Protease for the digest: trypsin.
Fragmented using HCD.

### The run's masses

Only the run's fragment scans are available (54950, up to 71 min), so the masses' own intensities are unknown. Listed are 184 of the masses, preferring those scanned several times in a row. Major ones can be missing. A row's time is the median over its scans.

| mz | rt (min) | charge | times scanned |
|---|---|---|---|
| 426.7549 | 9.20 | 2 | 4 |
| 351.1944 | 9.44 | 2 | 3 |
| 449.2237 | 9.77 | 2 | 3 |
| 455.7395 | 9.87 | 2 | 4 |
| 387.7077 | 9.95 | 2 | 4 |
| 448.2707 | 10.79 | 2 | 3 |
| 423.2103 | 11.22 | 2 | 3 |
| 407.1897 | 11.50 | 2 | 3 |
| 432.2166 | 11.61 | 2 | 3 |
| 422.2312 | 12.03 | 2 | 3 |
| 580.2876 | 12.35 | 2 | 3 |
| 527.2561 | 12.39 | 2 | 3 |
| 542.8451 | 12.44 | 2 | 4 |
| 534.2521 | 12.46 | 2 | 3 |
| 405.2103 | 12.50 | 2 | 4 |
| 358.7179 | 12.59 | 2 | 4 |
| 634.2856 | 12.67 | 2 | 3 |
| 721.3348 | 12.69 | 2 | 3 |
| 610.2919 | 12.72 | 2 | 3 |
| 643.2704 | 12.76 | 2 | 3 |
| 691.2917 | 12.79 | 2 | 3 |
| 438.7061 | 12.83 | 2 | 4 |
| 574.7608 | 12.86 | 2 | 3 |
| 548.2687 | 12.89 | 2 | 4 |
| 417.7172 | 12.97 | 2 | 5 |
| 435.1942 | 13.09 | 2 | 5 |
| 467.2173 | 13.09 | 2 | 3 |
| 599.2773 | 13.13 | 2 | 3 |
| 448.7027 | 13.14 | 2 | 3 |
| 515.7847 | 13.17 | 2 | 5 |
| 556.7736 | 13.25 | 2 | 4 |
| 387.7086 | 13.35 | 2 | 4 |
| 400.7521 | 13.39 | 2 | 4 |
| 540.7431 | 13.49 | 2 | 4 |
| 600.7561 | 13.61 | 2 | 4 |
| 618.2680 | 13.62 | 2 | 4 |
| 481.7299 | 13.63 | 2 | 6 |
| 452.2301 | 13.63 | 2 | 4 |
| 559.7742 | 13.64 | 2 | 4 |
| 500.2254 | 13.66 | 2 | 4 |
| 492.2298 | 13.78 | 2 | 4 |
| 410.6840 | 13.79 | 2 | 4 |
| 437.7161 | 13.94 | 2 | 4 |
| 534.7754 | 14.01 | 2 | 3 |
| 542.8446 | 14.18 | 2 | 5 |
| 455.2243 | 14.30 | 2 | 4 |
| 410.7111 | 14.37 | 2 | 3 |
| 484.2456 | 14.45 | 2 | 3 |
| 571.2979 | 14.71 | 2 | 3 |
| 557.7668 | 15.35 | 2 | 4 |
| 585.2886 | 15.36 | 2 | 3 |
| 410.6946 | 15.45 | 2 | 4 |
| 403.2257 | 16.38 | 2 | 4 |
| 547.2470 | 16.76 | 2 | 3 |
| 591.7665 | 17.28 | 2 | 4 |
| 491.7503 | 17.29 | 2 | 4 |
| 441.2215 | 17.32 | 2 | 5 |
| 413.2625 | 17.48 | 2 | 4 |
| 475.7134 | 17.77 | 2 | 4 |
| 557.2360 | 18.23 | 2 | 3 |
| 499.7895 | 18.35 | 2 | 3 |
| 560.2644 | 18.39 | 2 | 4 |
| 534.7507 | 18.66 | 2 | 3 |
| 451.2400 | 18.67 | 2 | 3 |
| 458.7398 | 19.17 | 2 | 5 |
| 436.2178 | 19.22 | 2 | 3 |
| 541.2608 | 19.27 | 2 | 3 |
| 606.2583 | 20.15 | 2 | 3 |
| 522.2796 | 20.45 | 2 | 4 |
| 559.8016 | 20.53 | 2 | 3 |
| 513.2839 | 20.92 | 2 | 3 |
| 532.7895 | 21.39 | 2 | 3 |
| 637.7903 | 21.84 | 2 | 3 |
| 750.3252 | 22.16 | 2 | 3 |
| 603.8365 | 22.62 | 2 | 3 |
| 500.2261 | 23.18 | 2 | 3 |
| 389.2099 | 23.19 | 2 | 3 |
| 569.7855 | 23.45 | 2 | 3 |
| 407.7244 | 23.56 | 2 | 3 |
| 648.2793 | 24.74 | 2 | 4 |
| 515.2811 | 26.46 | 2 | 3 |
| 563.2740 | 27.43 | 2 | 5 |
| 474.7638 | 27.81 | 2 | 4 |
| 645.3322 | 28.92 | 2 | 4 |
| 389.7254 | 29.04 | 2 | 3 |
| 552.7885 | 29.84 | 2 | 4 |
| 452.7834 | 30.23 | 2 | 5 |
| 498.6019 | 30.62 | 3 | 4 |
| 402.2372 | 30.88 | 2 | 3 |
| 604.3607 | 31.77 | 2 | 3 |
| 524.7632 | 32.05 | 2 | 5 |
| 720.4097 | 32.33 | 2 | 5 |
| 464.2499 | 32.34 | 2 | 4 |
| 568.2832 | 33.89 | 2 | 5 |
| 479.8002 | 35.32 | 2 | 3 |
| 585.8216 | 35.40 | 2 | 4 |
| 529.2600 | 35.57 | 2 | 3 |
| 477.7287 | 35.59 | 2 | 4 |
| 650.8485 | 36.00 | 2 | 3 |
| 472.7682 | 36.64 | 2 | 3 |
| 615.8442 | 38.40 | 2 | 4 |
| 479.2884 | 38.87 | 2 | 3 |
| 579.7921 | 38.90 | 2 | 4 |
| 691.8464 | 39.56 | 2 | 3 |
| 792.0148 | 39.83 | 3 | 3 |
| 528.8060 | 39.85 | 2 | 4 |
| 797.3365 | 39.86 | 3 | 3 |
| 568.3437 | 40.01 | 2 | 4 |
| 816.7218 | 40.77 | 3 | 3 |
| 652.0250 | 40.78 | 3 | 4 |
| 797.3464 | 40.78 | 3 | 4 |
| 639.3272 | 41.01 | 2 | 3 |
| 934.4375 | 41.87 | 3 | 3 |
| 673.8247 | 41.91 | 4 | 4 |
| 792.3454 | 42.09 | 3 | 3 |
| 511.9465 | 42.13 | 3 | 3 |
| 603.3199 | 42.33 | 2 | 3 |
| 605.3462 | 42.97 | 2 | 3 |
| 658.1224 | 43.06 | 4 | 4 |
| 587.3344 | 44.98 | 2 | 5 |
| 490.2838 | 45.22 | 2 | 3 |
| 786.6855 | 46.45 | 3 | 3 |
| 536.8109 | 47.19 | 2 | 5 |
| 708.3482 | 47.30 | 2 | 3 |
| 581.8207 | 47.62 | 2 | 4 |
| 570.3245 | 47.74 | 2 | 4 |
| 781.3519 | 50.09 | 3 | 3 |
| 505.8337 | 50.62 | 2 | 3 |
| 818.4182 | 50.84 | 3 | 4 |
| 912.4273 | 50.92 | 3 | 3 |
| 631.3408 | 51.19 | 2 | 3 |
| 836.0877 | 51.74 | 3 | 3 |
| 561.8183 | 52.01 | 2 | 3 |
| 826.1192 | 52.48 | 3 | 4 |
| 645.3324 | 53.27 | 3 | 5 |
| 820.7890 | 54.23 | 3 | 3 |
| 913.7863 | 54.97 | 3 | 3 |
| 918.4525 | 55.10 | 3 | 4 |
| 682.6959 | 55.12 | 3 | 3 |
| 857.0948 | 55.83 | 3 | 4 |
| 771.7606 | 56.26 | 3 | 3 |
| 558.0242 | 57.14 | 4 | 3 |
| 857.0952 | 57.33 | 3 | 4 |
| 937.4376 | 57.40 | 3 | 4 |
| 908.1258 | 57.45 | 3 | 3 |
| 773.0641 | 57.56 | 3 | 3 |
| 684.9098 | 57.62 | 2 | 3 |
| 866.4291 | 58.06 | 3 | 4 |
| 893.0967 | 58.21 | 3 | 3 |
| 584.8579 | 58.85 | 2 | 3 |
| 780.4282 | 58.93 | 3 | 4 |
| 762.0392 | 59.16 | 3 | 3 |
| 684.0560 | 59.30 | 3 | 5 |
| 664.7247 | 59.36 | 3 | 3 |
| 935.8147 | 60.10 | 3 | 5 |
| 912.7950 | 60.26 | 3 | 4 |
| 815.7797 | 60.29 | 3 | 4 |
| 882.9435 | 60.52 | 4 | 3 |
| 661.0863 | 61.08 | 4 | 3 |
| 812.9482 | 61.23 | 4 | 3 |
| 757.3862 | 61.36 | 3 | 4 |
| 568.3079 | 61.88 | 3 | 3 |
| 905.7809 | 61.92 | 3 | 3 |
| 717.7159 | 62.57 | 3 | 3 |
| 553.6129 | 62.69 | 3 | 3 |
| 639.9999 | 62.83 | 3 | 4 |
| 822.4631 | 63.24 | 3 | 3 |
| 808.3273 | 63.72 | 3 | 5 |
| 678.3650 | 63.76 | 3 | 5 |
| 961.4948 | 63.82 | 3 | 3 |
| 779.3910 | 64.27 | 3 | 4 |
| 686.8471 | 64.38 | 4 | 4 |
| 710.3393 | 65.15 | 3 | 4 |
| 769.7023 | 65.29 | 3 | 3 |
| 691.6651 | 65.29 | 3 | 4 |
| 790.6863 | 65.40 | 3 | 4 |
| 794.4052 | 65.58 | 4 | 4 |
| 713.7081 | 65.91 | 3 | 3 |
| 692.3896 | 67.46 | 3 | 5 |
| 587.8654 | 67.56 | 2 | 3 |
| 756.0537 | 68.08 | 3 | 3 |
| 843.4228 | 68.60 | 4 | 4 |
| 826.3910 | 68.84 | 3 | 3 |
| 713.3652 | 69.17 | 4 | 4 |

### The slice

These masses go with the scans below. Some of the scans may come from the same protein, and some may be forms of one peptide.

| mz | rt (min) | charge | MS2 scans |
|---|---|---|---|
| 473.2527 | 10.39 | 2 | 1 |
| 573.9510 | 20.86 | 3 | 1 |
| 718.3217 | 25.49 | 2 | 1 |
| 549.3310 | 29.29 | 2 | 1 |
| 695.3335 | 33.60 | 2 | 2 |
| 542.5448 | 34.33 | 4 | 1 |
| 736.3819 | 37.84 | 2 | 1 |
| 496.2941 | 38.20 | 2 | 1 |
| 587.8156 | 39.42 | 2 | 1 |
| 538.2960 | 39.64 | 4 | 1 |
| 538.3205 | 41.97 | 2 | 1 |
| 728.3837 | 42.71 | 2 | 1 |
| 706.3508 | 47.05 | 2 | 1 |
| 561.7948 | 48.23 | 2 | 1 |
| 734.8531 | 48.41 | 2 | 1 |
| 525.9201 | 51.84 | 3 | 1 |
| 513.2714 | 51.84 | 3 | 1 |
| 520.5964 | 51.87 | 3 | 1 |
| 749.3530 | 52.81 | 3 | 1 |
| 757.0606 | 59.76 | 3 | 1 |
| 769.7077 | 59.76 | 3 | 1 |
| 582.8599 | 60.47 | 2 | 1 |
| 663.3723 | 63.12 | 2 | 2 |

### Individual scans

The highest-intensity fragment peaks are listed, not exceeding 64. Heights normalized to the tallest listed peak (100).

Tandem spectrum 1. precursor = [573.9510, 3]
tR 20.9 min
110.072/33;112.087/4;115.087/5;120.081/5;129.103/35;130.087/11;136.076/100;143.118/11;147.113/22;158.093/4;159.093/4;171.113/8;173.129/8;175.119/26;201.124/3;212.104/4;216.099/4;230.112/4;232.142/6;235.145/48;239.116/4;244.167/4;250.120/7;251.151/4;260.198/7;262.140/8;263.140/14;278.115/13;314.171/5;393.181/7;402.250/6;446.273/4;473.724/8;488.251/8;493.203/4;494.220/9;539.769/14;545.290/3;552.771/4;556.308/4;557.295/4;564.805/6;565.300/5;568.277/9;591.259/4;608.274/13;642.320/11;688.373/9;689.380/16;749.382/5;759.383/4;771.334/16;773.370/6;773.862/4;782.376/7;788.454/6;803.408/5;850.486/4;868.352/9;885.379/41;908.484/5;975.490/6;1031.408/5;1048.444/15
Rank 1: RLEQDAAAREEFER
Probability: 60%
Fragment annotation:
* 175.119 = y(1)
* 539.769 = y(9)²⁺
* 642.320 = b(5)
* 568.277 = precursor-NH3³⁺
* 782.376 = y(13)²⁺
* 773.370 = b(13)²⁺
* 120.081 = immonium F
* 158.093 = y(1)-NH3
* 112.087 = immonium R-NH3
* 773.862 = y(13)-NH3²⁺
Looks chimeric with: VYNYNTMDK (2+, m/z 574.26): y(1) 147.113, y(2) 262.140, b(2) 263.140, y(3) 393.181, y(5) 608.274, y(6) 771.334, y(7) 885.379, y(8) 1048.444

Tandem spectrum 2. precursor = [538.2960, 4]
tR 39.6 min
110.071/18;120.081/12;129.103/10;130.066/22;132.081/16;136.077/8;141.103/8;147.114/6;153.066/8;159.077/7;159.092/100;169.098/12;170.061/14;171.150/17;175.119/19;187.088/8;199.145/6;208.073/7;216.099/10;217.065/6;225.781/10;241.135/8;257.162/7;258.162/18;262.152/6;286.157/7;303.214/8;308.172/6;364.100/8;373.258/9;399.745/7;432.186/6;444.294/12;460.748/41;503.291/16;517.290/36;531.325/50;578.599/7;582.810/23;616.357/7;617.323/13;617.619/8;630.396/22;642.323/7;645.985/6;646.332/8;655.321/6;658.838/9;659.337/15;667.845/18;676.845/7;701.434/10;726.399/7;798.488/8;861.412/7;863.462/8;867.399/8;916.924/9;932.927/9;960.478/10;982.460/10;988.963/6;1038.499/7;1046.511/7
Rank 1: RVWVGQHGLMSTPAVSAVVR
Probability: 99%
Fragment annotation:
* 159.092 = immonium W
* 531.325 = y(5)
* 460.748 = b(8)²⁺
* 517.290 = b(9)²⁺
* 582.810 = b(10)²⁺
* 630.396 = y(6)
* 175.119 = y(1)
* 110.071 = immonium H
* 258.162 = int VW-CO
* 667.845 = b(12)-H2O²⁺
* 171.150 = int VV-CO
* 617.323 = b(11)-H2O²⁺
* 120.081 = b(2)-NH3²⁺
* 169.098 = int PA
* 444.294 = y(4)
* 701.434 = y(7)
* 373.258 = y(3)
* 798.488 = y(8)
* 141.103 = int PA-CO
* 863.462 = b(7)
* 726.399 = b(6)
* 257.162 = y(2)-NH3
* 676.845 = b(12)²⁺
* 399.745 = y(8)²⁺
* 159.077 = int SA
* 286.157 = int VW
* 308.172 = int HGL
* 199.145 = int VV

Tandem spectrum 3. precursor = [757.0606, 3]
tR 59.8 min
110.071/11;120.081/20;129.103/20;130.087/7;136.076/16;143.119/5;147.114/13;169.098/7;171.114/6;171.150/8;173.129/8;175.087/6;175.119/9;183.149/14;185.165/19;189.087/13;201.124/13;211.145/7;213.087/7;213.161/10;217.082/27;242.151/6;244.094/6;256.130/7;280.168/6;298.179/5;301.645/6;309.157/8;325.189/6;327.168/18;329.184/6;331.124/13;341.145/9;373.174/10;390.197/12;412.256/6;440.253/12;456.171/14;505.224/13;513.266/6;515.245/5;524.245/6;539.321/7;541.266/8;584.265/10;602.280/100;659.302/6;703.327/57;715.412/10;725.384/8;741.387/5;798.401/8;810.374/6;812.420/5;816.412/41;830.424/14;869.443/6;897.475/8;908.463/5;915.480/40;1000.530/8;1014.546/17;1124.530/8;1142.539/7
Rank 1: SENPISLQADSLVVLTPDQDK
Probability: 99%
Fragment annotation:
* 602.280 = y(5)
* 703.327 = y(6)
* 816.412 = y(7)
* 915.480 = y(8)
* 217.082 = b(2)
* 129.103 = y(1)-H2O
* 185.165 = int LV-CO
* 1014.546 = y(9)
* 183.149 = int PI-CO
* 456.171 = int PDQD
* 201.124 = int IS
* 147.114 = y(1)
* 331.124 = b(3)
* 189.087 = a(2)
* 505.224 = y(4)
* 390.197 = y(3)
* 584.265 = y(5)-H2O
* 213.161 = int LV
* 373.174 = y(3)-NH3
* 341.145 = int ENP
* 1124.530 = b(11)-H2O
* 798.401 = y(7)-H2O
* 897.475 = y(8)-H2O
* 173.129 = int IS-CO
* 541.266 = b(5)
* 539.321 = int PISLQ
* 213.087 = int PD
* 130.087 = y(1)-NH3
* 1142.539 = b(11)
* 211.145 = int PI
* 301.645 = y(5)²⁺
* 325.189 = int NPI
* 513.266 = a(5)
* 242.151 = int LQ
* 280.168 = int PIS-H2O
* 329.184 = int SLQ
* 524.245 = b(5)-NH3
* 869.443 = b(8)
* 244.094 = int EN
* 741.387 = b(7)
* 298.179 = int PIS
* 812.420 = y(15)-H2O²⁺

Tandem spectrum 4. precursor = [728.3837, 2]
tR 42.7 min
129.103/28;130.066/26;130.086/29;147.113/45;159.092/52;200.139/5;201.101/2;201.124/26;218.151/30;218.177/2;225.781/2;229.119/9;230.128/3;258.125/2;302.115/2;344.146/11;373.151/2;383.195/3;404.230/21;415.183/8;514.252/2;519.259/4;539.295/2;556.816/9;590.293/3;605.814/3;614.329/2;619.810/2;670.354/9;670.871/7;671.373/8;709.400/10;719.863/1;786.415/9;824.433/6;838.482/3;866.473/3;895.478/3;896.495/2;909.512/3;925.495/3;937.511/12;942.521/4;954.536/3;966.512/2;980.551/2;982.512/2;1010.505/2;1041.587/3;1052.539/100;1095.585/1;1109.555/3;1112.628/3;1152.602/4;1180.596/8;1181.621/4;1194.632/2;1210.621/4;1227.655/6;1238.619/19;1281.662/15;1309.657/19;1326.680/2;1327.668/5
Rank 1: DLDAVRPVADWAK
Probability: 99%
Fragment annotation:
* 1052.539 = b(10)
* 159.092 = immonium W
* 147.113 = y(1)
* 218.151 = y(2)
* 130.086 = y(1)-NH3
* 129.103 = y(1)-H2O
* 201.124 = a(2)
* 404.230 = y(3)
* 1309.657 = b(12)
* 1238.619 = b(11)
* 1281.662 = a(12)
* 937.511 = b(9)
* 344.146 = b(3)
* 670.354 = b(6)
* 229.119 = b(2)
* 556.816 = y(10)²⁺
* 786.415 = y(7)
* 415.183 = b(4)
* 671.373 = y(12)²⁺ isotope
* 670.871 = y(12)²⁺
* 1227.655 = y(11)
* 200.139 = y(2)-H2O
* 1210.621 = y(11)-NH3
* 519.259 = y(4)
* 942.521 = y(8)
* 909.512 = a(9)
* 866.473 = b(8)
* 925.495 = y(8)-NH3
* 590.293 = y(5)
* 838.482 = a(8)
* 1041.587 = y(9)
* 605.814 = y(11)-NH3²⁺
* 1112.628 = y(10)
* 230.128 = int WA-CO
* 383.195 = int PVAD
* 614.329 = y(11)²⁺
* 302.115 = int DW
* 373.151 = int ADW
* 619.810 = b(11)²⁺
* 514.252 = b(5)
* 258.125 = int WA

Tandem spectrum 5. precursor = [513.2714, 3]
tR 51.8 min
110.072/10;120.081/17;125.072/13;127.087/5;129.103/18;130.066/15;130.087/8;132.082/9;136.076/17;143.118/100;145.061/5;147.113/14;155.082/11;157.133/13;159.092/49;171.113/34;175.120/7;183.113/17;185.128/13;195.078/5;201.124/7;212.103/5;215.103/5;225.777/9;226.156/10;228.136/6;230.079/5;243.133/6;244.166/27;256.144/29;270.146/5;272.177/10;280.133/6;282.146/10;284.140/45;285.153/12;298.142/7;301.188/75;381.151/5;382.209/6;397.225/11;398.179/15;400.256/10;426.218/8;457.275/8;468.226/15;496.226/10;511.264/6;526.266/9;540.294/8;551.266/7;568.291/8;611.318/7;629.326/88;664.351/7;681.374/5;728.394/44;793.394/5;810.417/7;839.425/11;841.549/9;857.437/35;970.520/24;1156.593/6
Rank 1: GLNPWIEVDGGVGPK
Probability: 99%
Fragment annotation:
* 143.118 = a(2)
* 629.326 = y(7)
* 301.188 = y(3)
* 159.092 = immonium W
* 284.140 = int PW
* 728.394 = y(8)
* 857.437 = y(9)
* 171.113 = b(2)
* 256.144 = int PW-CO
* 244.166 = y(2)
* 970.520 = y(10)
* 129.103 = y(1)-H2O
* 147.113 = y(1)
* 285.153 = b(3)
* 839.425 = y(9)-H2O
* 155.082 = int GP
* 397.225 = int PWI
* 400.256 = y(4)
* 226.156 = y(2)-H2O
* 526.266 = int PWIE
* 568.291 = b(5)
* 457.275 = y(5)
* 130.087 = y(1)-NH3
* 540.294 = a(5)
* 551.266 = b(5)-NH3
* 611.318 = y(7)-H2O
* 664.351 = b(6)-NH3
* 810.417 = b(7)
* 382.209 = b(4)
* 1156.593 = y(11)
* 228.136 = int LN
* 243.133 = int IE
* 511.264 = int LNPW
* 127.087 = int GP-CO
* 230.079 = int DGG
* 215.103 = int VD
* 793.394 = b(7)-NH3
* 681.374 = b(6)
* 212.103 = int NP

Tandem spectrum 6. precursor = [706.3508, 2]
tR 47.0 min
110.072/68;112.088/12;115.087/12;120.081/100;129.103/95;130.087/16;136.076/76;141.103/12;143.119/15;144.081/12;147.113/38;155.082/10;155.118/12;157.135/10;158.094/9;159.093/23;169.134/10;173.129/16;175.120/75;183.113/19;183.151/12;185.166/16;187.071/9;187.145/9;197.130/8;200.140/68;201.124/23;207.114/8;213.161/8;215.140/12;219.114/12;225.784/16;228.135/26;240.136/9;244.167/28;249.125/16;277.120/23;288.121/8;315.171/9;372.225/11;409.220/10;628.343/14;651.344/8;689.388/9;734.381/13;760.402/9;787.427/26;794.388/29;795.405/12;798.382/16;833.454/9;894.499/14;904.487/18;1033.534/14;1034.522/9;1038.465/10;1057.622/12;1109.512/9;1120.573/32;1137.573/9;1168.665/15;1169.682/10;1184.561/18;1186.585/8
Rank 1: NLSEAVM[Oxidation]ELAYR
Probability: 99%
Fragment annotation:
* 136.076 = immonium Y
* 175.120 = y(1)
* 200.140 = a(2)
* 228.135 = b(2)
* 904.487 = y(8)-CH4SO
* 1184.561 = y(10)
* 798.382 = y(6)
* 1033.534 = y(9)-CH4SO
* 734.381 = y(6)-CH4SO
* 112.088 = immonium R-NH3
* 409.220 = y(3)
* 833.454 = y(7)-CH4SO
* 158.094 = y(1)-NH3
* 315.171 = b(3)
* 288.121 = int SEA
* 651.344 = y(5)

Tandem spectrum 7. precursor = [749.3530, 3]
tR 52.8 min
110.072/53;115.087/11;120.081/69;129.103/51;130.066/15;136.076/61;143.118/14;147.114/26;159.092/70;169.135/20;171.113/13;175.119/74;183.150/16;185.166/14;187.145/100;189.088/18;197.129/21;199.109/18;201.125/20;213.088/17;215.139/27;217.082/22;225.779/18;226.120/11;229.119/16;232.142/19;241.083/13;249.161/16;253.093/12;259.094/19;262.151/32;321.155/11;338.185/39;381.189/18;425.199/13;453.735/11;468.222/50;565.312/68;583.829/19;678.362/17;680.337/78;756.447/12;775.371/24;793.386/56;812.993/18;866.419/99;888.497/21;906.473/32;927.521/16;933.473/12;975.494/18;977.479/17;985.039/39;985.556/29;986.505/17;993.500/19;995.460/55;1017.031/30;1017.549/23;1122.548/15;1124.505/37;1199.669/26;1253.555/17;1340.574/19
Rank 1: GSVHSPLDLSEEEWDNIYR
Probability: 99%
Fragment annotation:
* 866.419 = y(6)
* 680.337 = y(5)
* 175.119 = y(1)
* 159.092 = immonium W
* 565.312 = y(4)
* 136.076 = immonium Y
* 793.386 = b(8)
* 995.460 = y(7)
* 110.072 = immonium H
* 468.222 = b(5)
* 338.185 = y(2)
* 1124.505 = y(8)
* 906.473 = b(9)
* 775.371 = b(8)-H2O
* 217.082 = int SE
* 201.125 = int LS
* 259.094 = int EE
* 993.500 = b(10)
* 1340.574 = y(10)
* 189.088 = int SE-CO
* 975.494 = b(10)-H2O
* 381.189 = b(4)
* 678.362 = b(7)
* 1253.555 = y(9)
* 229.119 = int LD
* 1122.548 = b(11)
* 425.199 = y(6)-NH3²⁺
* 241.083 = int EE-H2O
* 321.155 = y(2)-NH3
* 453.735 = b(9)²⁺
* 226.120 = b(3)-H2O

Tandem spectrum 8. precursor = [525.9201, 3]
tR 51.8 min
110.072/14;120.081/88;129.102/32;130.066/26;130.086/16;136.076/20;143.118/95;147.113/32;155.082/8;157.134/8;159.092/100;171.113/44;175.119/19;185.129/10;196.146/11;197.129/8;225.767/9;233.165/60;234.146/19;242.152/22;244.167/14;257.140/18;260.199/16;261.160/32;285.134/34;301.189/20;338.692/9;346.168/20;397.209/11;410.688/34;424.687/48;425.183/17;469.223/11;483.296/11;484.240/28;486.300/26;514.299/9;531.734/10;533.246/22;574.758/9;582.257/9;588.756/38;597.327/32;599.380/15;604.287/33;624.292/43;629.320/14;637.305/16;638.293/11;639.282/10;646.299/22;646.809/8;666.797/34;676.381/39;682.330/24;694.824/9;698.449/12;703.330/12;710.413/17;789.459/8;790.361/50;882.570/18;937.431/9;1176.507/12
Against scan 5, this peptide measures about 37.95 Da heavier. Recurring here: that scan's b(2), y(1), y(2), y(3) and y(7).
Rank 1: GLNPWIEVDGGVGPK plus a calcium ion in place of two protons (+37.947 Da), site not determined
Probability: 90%
Fragment annotation:
* 159.092 = immonium W
* 143.118 = a(2)
* 171.113 = b(2)
* 147.113 = y(1)
* 129.102 = y(1)-H2O
* 646.299 = y(12)²⁺
* 301.189 = y(3)
* 637.305 = y(12)-H2O²⁺
* 130.086 = y(1)-NH3
* 244.167 = y(2)
* 629.320 = y(7)
* 703.330 = y(13)²⁺
* 1176.507 = b(11)
* 469.223 = y(13)³⁺
* 514.299 = y(6)
* 694.824 = y(13)-NH3²⁺

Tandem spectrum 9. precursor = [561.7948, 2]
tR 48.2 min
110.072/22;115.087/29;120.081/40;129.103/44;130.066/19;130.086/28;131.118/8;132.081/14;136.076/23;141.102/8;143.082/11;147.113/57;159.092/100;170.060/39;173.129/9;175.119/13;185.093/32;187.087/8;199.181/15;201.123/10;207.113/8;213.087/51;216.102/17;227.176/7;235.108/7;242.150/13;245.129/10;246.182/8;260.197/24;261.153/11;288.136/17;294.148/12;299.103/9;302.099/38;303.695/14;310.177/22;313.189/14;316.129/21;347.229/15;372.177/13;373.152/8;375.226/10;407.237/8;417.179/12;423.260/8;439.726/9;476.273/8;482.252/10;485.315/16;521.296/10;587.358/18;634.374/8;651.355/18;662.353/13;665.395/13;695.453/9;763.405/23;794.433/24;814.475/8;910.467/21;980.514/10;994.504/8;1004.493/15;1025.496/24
Rank 1: AAWEELIYK
Probability: 90%
Fragment annotation:
* 159.092 = immonium W
* 147.113 = y(1)
* 129.103 = y(1)-H2O
* 115.087 = a(2)
* 130.086 = y(1)-NH3
* 794.433 = y(6)
* 136.076 = immonium Y
* 310.177 = y(2)
* 372.177 = int EEL
* 665.395 = y(5)
* 143.082 = b(2)
* 980.514 = y(7)
* 423.260 = y(3)

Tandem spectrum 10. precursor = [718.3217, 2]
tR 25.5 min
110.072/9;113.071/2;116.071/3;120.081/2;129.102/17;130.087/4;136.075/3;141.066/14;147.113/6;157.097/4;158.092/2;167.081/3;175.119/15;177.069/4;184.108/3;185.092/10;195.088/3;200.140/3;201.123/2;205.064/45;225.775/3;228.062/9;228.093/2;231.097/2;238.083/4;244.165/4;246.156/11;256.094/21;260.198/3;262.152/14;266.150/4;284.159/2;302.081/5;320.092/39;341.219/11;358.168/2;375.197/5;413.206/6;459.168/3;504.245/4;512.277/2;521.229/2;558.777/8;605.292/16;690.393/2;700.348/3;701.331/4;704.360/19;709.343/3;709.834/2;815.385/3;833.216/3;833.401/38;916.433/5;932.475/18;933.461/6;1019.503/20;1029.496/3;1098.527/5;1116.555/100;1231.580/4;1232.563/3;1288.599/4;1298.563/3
Rank 1: M[Oxidation]GDPSVEVTEEAR
Probability: 99%
Fragment annotation:
* 1116.555 = y(10)
* 205.064 = b(2)
* 320.092 = b(3)
* 833.401 = y(7)
* 256.094 = b(3)-CH4SO
* 1019.503 = y(9)
* 704.360 = y(6)
* 932.475 = y(8)
* 605.292 = y(5)
* 175.119 = y(1)
* 141.066 = b(2)-CH4SO
* 246.156 = y(2)
* 185.092 = int PS
* 558.777 = y(10)²⁺
* 413.206 = int PSVE
* 375.197 = y(3)
* 302.081 = b(3)-H2O
* 177.069 = a(2)
* 266.150 = int PSV-H2O
* 1288.599 = y(12)
* 1231.580 = y(11)
* 157.097 = int PS-CO
* 504.245 = y(4)
* 167.081 = int PS-H2O
* 815.385 = y(7)-H2O
* 231.097 = int TE
* 284.159 = int PSV
* 158.092 = y(1)-NH3
* 201.123 = int VT

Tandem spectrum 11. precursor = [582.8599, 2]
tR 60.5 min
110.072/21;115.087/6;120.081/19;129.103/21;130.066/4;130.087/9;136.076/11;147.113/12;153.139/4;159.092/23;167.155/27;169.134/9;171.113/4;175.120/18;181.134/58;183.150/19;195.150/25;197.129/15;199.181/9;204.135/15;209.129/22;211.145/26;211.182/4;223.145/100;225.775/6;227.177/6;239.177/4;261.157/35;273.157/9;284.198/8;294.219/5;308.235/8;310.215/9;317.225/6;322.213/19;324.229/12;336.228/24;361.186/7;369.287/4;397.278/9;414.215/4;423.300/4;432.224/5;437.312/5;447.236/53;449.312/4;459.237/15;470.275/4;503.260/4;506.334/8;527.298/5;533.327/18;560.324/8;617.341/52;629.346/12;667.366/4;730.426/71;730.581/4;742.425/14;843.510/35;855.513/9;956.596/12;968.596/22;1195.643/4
Rank 1: IPVLIYRYK
Probability: 80%
Fragment annotation:
* 211.145 = b(2)
* 129.103 = y(1)-H2O
* 183.150 = a(2)
* 742.425 = y(5)
* 629.346 = y(4)
* 147.113 = y(1)
* 136.076 = immonium Y
* 130.087 = y(1)-NH3
* 310.215 = b(3)
* 855.513 = y(6)
* 423.300 = b(4)

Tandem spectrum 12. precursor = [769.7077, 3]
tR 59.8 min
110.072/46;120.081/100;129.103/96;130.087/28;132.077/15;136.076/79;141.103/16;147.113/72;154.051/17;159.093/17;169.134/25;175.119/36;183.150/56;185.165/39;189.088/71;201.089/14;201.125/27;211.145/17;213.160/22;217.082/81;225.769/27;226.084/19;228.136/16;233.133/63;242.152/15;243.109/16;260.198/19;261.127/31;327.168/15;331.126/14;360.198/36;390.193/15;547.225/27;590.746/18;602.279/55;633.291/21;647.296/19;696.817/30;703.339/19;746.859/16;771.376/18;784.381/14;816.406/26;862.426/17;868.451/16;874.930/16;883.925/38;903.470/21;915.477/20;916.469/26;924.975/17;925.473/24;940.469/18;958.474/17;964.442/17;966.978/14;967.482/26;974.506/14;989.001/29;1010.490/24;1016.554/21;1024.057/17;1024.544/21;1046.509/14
Relative to scan 3, the neutral mass is about 37.94 Da heavier. Recurring here: scan 3's b(2), b(3), y(1), y(3), y(5), y(6), y(7) and y(8).
Rank 1: SENPISLQADSLVVLTPDQDK and a potassium ion in place of a proton (+37.956 Da), position not fixed by the fragments
Probability: 90%
Fragment annotation:
* 129.103 = y(1)-H2O
* 217.082 = b(2)
* 147.113 = y(1)
* 189.088 = a(2)
* 602.279 = y(5)
* 883.925 = y(16)²⁺
* 989.001 = y(18)²⁺
* 130.087 = y(1)-NH3
* 816.406 = y(7)
* 915.477 = y(8)
* 703.339 = y(6)
* 940.469 = b(9)
* 874.930 = y(16)-H2O²⁺
* 390.193 = y(3)
* 331.126 = b(3)

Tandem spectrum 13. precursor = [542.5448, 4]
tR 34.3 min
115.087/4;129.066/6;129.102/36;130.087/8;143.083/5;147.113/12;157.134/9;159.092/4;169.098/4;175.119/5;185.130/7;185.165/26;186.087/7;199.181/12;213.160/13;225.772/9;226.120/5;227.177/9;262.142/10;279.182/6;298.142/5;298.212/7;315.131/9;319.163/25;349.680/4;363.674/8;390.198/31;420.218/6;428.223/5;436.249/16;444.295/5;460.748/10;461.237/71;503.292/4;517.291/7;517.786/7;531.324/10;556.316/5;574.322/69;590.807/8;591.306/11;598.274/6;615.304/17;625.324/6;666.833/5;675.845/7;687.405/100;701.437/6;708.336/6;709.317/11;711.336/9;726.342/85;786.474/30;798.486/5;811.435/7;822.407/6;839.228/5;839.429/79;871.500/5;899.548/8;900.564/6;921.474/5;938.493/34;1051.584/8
Rank 1: RVWVGQHGLM[Oxidation]STPAVSAVVR via the M+1 peak
Probability: 85%
Fragment annotation:
* 938.493 = b(18)-NH3²⁺
* 591.306 = b(10)²⁺ isotope
* 460.748 = b(8)²⁺
* 531.324 = y(5)
* 590.807 = b(10)²⁺
* 517.291 = b(9)²⁺
* 675.845 = b(12)-H2O²⁺
* 701.437 = y(7)
* 625.324 = b(11)-H2O²⁺
* 798.486 = y(8)
* 444.295 = y(4)
* 175.119 = y(1)
* 159.092 = immonium W

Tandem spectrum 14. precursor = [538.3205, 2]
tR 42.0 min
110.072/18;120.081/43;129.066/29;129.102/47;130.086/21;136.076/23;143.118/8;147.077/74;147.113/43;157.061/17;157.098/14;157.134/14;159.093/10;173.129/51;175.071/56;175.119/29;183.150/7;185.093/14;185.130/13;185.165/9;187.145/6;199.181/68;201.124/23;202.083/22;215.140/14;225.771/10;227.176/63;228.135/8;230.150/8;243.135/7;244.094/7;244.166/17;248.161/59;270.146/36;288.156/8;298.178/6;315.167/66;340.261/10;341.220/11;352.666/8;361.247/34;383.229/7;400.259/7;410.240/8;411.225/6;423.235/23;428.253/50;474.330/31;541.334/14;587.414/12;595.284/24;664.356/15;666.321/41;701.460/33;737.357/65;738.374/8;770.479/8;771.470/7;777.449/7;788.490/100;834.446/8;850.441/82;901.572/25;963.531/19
Rank 1: SSLSNLLITK
Probability: 99%
Fragment annotation:
* 788.490 = y(7)
* 147.077 = a(2)
* 315.167 = int LSN
* 248.161 = y(2)
* 175.071 = b(2)
* 428.253 = int LSNL
* 129.102 = y(1)-H2O
* 147.113 = y(1)
* 270.146 = b(3)-H2O
* 361.247 = y(3)
* 701.460 = y(6)
* 474.330 = y(4)
* 901.572 = y(8)
* 130.086 = y(1)-NH3
* 157.061 = b(2)-H2O
* 587.414 = y(5)
* 341.220 = int NLL
* 340.261 = int LLI
* 288.156 = b(3)
* 230.150 = y(2)-H2O
* 770.479 = y(7)-H2O
* 771.470 = y(7)-NH3

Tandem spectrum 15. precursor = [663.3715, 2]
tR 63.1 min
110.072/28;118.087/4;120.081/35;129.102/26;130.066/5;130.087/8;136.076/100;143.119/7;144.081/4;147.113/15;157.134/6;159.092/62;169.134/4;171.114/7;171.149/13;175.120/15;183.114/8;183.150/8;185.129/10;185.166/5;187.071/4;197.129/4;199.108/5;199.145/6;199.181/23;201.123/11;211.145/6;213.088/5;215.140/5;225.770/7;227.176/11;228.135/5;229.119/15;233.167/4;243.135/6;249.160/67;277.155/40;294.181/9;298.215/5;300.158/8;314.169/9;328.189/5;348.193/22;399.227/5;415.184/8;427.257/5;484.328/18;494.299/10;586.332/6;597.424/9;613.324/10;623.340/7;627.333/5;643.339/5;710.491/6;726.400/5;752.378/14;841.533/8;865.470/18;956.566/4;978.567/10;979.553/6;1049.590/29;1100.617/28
Rank 1: YLALLEESLFK
Probability: 95%
Fragment annotation:
* 136.076 = immonium Y
* 249.160 = a(2)
* 277.155 = b(2)
* 120.081 = immonium F
* 1049.590 = y(9)
* 129.102 = y(1)-H2O
* 199.181 = int LL-CO
* 348.193 = b(3)
* 865.470 = y(7)
* 147.113 = y(1)
* 752.378 = y(6)
* 201.123 = int SL
* 227.176 = int LL
* 494.299 = y(4)
* 185.129 = int LA
* 294.181 = y(2)
* 183.114 = int SL-H2O
* 130.087 = y(1)-NH3
* 623.340 = y(5)
* 157.134 = int LA-CO
* 243.135 = int LE
* 215.140 = int LE-CO
* 298.215 = int LAL
* 427.257 = int ALLE

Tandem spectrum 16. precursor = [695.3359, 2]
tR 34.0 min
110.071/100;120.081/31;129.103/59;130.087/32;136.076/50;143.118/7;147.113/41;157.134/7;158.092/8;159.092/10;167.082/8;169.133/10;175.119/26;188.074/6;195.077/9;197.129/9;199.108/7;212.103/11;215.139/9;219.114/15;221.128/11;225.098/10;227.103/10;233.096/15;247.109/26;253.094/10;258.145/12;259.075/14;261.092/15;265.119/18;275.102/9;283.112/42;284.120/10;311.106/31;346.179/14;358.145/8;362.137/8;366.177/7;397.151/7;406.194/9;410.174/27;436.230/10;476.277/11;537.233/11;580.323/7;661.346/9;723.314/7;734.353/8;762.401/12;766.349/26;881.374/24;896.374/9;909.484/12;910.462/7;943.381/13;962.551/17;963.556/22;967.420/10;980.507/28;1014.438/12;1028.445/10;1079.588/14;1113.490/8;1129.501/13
Rank 1: M[Oxidation]YVAFTGQSIEK
Probability: 99%
Fragment annotation:
* 129.103 = y(1)-H2O
* 136.076 = immonium Y
* 283.112 = a(2)
* 147.113 = y(1)
* 130.087 = y(1)-NH3
* 120.081 = immonium F
* 311.106 = b(2)
* 980.507 = y(9)
* 410.174 = b(3)
* 247.109 = b(2)-CH4SO
* 1079.588 = y(10)
* 346.179 = b(3)-CH4SO
* 258.145 = y(2)-H2O
* 909.484 = y(8)
* 762.401 = y(7)
* 476.277 = y(4)
* 661.346 = y(6)

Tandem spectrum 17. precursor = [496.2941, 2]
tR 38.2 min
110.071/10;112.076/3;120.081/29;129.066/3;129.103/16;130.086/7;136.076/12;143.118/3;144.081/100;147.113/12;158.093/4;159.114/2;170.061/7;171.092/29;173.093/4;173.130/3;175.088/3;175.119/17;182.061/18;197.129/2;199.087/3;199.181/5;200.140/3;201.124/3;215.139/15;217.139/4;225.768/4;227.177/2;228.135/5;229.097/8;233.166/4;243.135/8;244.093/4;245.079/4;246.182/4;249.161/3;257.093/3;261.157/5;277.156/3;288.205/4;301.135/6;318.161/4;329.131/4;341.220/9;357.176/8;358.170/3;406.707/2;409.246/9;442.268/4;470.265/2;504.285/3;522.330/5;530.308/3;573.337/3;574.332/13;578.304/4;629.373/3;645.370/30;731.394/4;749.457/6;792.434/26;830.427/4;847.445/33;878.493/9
Rank 1: IENLLYVK
Probability: 99%
Fragment annotation:
* 129.103 = y(1)-H2O
* 215.139 = a(2)
* 147.113 = y(1)
* 136.076 = immonium Y
* 878.493 = y(7)
* 409.246 = y(3)
* 243.135 = b(2)
* 357.176 = b(3)
* 130.086 = y(1)-NH3
* 749.457 = y(6)
* 522.330 = y(4)
* 246.182 = y(2)
* 442.268 = a(4)
* 470.265 = b(4)

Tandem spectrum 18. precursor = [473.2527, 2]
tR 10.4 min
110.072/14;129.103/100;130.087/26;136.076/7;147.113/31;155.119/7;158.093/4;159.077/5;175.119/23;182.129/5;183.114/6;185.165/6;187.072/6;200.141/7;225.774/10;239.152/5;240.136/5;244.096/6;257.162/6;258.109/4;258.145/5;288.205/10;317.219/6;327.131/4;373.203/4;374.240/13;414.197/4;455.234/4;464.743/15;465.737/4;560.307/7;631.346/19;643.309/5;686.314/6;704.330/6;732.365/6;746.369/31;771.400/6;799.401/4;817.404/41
Rank 1: KADAGEGGLK
Probability: 99%
Fragment annotation:
* 129.103 = y(1)-H2O
* 817.404 = y(9)
* 147.113 = y(1)
* 746.369 = y(8)
* 130.087 = y(1)-NH3
* 631.346 = y(7)
* 464.743 = precursor-NH3²⁺
* 374.240 = y(4)
* 560.307 = y(6)
* 200.141 = b(2)
* 686.314 = b(8)
* 771.400 = a(9)
* 183.114 = b(2)-NH3
* 187.072 = int AD
* 317.219 = y(3)
* 244.096 = int DAG
* 182.129 = b(2)-H2O
* 159.077 = int AD-CO
* 799.401 = b(9)
* 258.109 = int ADA

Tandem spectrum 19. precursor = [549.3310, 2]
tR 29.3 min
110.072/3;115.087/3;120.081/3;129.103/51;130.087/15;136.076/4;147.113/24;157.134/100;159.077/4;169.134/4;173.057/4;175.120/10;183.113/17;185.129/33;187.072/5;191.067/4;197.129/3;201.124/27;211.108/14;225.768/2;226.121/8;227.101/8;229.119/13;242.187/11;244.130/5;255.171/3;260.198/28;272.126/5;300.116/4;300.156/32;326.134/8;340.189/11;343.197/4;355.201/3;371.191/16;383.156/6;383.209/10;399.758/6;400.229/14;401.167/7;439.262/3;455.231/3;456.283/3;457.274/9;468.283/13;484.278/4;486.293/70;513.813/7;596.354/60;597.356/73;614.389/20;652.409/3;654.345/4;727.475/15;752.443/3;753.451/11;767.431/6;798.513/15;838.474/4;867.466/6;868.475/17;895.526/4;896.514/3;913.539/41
Rank 1: ALDALKPELK
Probability: 99%
Fragment annotation:
* 157.134 = a(2)
* 486.293 = y(4)
* 129.103 = y(1)-H2O
* 913.539 = y(8)
* 185.129 = b(2)
* 300.156 = b(3)
* 260.198 = y(2)
* 201.124 = int LD-CO
* 147.113 = y(1)
* 614.389 = y(5)
* 371.191 = b(4)
* 130.087 = y(1)-NH3
* 798.513 = y(7)
* 727.475 = y(6)
* 468.283 = y(4)-H2O
* 229.119 = int LD
* 340.189 = int PEL
* 242.187 = y(2)-H2O
* 457.274 = y(8)²⁺
* 227.101 = int PE
* 513.813 = y(9)²⁺
* 399.758 = y(7)²⁺
* 187.072 = int DA
* 838.474 = b(8)
* 484.278 = b(5)
* 159.077 = int DA-CO
* 343.197 = a(4)
* 895.526 = y(8)-H2O
* 896.514 = y(8)-NH3
* 456.283 = a(5)
* 355.201 = int KPE

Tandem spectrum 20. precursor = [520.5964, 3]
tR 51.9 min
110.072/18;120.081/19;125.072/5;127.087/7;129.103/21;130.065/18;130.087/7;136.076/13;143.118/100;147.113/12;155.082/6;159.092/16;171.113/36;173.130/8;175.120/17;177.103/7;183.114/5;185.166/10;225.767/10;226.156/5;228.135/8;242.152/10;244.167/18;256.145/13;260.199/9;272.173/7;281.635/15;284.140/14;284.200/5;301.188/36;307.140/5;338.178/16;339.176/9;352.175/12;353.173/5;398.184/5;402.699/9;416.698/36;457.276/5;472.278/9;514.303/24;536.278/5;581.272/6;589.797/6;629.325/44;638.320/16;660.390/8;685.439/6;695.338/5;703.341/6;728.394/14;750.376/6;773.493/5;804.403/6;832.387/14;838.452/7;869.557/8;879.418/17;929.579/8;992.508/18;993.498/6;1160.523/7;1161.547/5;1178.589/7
Compared with scan 5, the neutral mass is about 21.98 Da heavier. Shared peaks include scan 5's b(2), y(1), y(2), y(3), y(5), y(7) and y(8). Shifted by that mass: scan 5's b(7) to 832.387, y(9) to 879.418, y(10) to 992.508, y(11) to 1178.589.
Rank 1: GLNPWIEVDGGVGPK and a sodium ion in place of a proton (+21.982 Da), position not fixed by the fragments
Probability: 90%
Fragment annotation:
* 143.118 = a(2)
* 629.325 = y(7)
* 301.188 = y(3)
* 171.113 = b(2)
* 514.303 = y(6)
* 129.103 = y(1)-H2O
* 244.167 = y(2)
* 992.508 = y(10)
* 879.418 = y(9)
* 638.320 = y(12)²⁺
* 159.092 = immonium W
* 284.140 = int PW
* 832.387 = b(7)
* 728.394 = y(8)
* 256.145 = int PW-CO
* 147.113 = y(1)
* 228.135 = int LN
* 127.087 = int GP-CO
* 1178.589 = y(11)
* 130.087 = y(1)-NH3
* 1160.523 = b(11)
* 804.403 = a(7)
* 581.272 = y(11)-NH3²⁺
* 155.082 = int GP
* 589.797 = y(11)²⁺
* 398.184 = int NPW
* 457.276 = y(5)
* 226.156 = y(2)-H2O
* 695.338 = y(13)²⁺
* 1161.547 = y(11)-NH3

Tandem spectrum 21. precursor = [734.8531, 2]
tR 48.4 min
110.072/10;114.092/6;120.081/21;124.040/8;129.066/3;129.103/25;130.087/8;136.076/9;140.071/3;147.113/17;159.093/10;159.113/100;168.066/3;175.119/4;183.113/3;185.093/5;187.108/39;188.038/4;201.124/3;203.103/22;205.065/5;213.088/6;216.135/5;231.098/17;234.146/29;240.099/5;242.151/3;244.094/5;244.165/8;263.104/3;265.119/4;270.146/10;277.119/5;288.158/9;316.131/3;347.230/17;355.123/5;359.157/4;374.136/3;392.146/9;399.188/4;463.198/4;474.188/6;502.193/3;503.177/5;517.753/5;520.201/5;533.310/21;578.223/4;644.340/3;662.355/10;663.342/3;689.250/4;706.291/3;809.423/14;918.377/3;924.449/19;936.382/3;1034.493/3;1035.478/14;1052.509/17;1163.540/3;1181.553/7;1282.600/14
Rank 1: SVTEQDFEWLSK
Probability: 99%
Fragment annotation:
* 159.113 = a(2)
* 187.108 = b(2)
* 234.146 = y(2)
* 129.103 = y(1)-H2O
* 203.103 = int TE-CO
* 120.081 = immonium F
* 533.310 = y(4)
* 924.449 = y(7)
* 147.113 = y(1)
* 1052.509 = y(8)
* 231.098 = int TE
* 347.230 = y(3)
* 1282.600 = y(10)
* 1035.478 = y(8)-NH3
* 809.423 = y(6)
* 159.093 = immonium W
* 662.355 = y(5)
* 270.146 = b(3)-H2O
* 392.146 = int DFE
* 288.158 = b(3)
* 130.087 = y(1)-NH3
* 1181.553 = y(9)
* 213.088 = int TE-H2O
* 474.188 = int TEQD
* 517.753 = y(8)-H2O²⁺
* 244.094 = int QD
* 216.135 = y(2)-H2O
* 277.119 = int FE
* 359.157 = int TEQ
* 463.198 = int FEW
* 578.223 = int DFEW
* 399.188 = b(4)-H2O
* 1034.493 = y(8)-H2O
* 1163.540 = y(9)-H2O
* 316.131 = int EW
* 201.124 = int VT
* 183.113 = int VT-H2O
* 644.340 = y(5)-H2O
* 374.136 = int DFE-H2O
* 263.104 = int DF

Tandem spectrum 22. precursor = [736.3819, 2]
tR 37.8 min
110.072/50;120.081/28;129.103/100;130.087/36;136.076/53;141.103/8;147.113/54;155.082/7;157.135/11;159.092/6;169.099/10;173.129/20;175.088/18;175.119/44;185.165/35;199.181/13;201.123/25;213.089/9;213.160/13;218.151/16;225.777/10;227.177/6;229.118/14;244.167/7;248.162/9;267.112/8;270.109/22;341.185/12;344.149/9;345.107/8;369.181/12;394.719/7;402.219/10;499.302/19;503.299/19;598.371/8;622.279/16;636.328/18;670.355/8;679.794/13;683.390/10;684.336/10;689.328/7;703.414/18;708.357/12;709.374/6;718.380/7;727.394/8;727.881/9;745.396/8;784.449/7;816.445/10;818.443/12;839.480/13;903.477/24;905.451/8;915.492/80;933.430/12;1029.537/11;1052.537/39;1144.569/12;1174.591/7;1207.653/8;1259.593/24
Against scan 4, this peptide measures about 16.00 Da heavier. The peaks in common include that scan's b(2), b(3), b(6), b(10), y(1) and y(2).
Rank 1: DLDAVRPVADW[Oxidation]AK
Probability: 90%
Fragment annotation:
* 129.103 = y(1)-H2O
* 147.113 = y(1)
* 1052.537 = b(10)
* 130.087 = y(1)-NH3
* 201.123 = a(2)
* 218.151 = y(2)
* 229.118 = b(2)
* 344.149 = b(3)
* 727.881 = precursor-NH3²⁺
* 670.355 = b(6)
* 159.092 = immonium W

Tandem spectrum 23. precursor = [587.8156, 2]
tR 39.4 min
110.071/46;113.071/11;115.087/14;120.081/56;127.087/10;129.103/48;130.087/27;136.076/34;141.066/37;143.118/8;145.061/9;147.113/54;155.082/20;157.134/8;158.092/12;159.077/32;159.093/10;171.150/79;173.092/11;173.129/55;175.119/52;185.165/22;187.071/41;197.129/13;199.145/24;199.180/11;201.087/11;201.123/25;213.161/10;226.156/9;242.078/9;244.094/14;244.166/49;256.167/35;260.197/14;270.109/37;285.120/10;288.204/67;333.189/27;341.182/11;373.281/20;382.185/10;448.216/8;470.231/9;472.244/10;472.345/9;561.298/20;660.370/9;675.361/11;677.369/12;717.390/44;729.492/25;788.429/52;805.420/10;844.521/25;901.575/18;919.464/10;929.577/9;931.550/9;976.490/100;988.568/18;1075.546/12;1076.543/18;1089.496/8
Rank 1: ADGSDGSLVLIK
Probability: 99%
Fragment annotation:
* 147.113 = y(1)
* 129.103 = y(1)-H2O
* 187.071 = b(2)
* 159.077 = a(2)
* 130.087 = y(1)-NH3
* 729.492 = y(7)
* 844.521 = y(8)
* 373.281 = y(3)
* 988.568 = y(10)
* 260.197 = y(2)
* 244.094 = b(3)
* 931.550 = y(9)
* 472.345 = y(4)

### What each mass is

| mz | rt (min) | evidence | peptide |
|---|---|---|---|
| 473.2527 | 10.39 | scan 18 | KADAGEGGLK |
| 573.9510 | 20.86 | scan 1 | RLEQDAAAREEFER (uncertain) |
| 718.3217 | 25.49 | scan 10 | M[Oxidation]GDPSVEVTEEAR |
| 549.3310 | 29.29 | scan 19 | ALDALKPELK |
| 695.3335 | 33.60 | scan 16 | M[Oxidation]YVAFTGQSIEK |
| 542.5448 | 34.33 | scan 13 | RVWVGQHGLM[Oxidation]STPAVSAVVR via the M+1 peak |
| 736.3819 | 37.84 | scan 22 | DLDAVRPVADW[Oxidation]AK |
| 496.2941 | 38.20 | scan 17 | IENLLYVK |
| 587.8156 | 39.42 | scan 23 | ADGSDGSLVLIK |
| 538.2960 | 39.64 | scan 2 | RVWVGQHGLMSTPAVSAVVR |
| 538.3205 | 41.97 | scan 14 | SSLSNLLITK |
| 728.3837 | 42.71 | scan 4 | DLDAVRPVADWAK |
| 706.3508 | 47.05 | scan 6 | NLSEAVM[Oxidation]ELAYR |
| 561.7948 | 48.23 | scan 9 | AAWEELIYK |
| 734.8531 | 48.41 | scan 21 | SVTEQDFEWLSK |
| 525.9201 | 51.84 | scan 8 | GLNPWIEVDGGVGPK plus a calcium ion in place of two protons (+37.947 Da), site not determined |
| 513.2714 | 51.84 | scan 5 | GLNPWIEVDGGVGPK |
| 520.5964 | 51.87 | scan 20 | GLNPWIEVDGGVGPK, carrying a sodium ion in place of a proton (+21.982 Da) at an undetermined site |
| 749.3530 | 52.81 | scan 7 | GSVHSPLDLSEEEWDNIYR |
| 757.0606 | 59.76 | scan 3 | SENPISLQADSLVVLTPDQDK |
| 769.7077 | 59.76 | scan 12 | SENPISLQADSLVVLTPDQDK and a potassium ion in place of a proton (+37.956 Da), position not fixed by the fragments |
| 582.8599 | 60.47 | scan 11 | IPVLIYRYK (uncertain) |
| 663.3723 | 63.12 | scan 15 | YLALLEESLFK |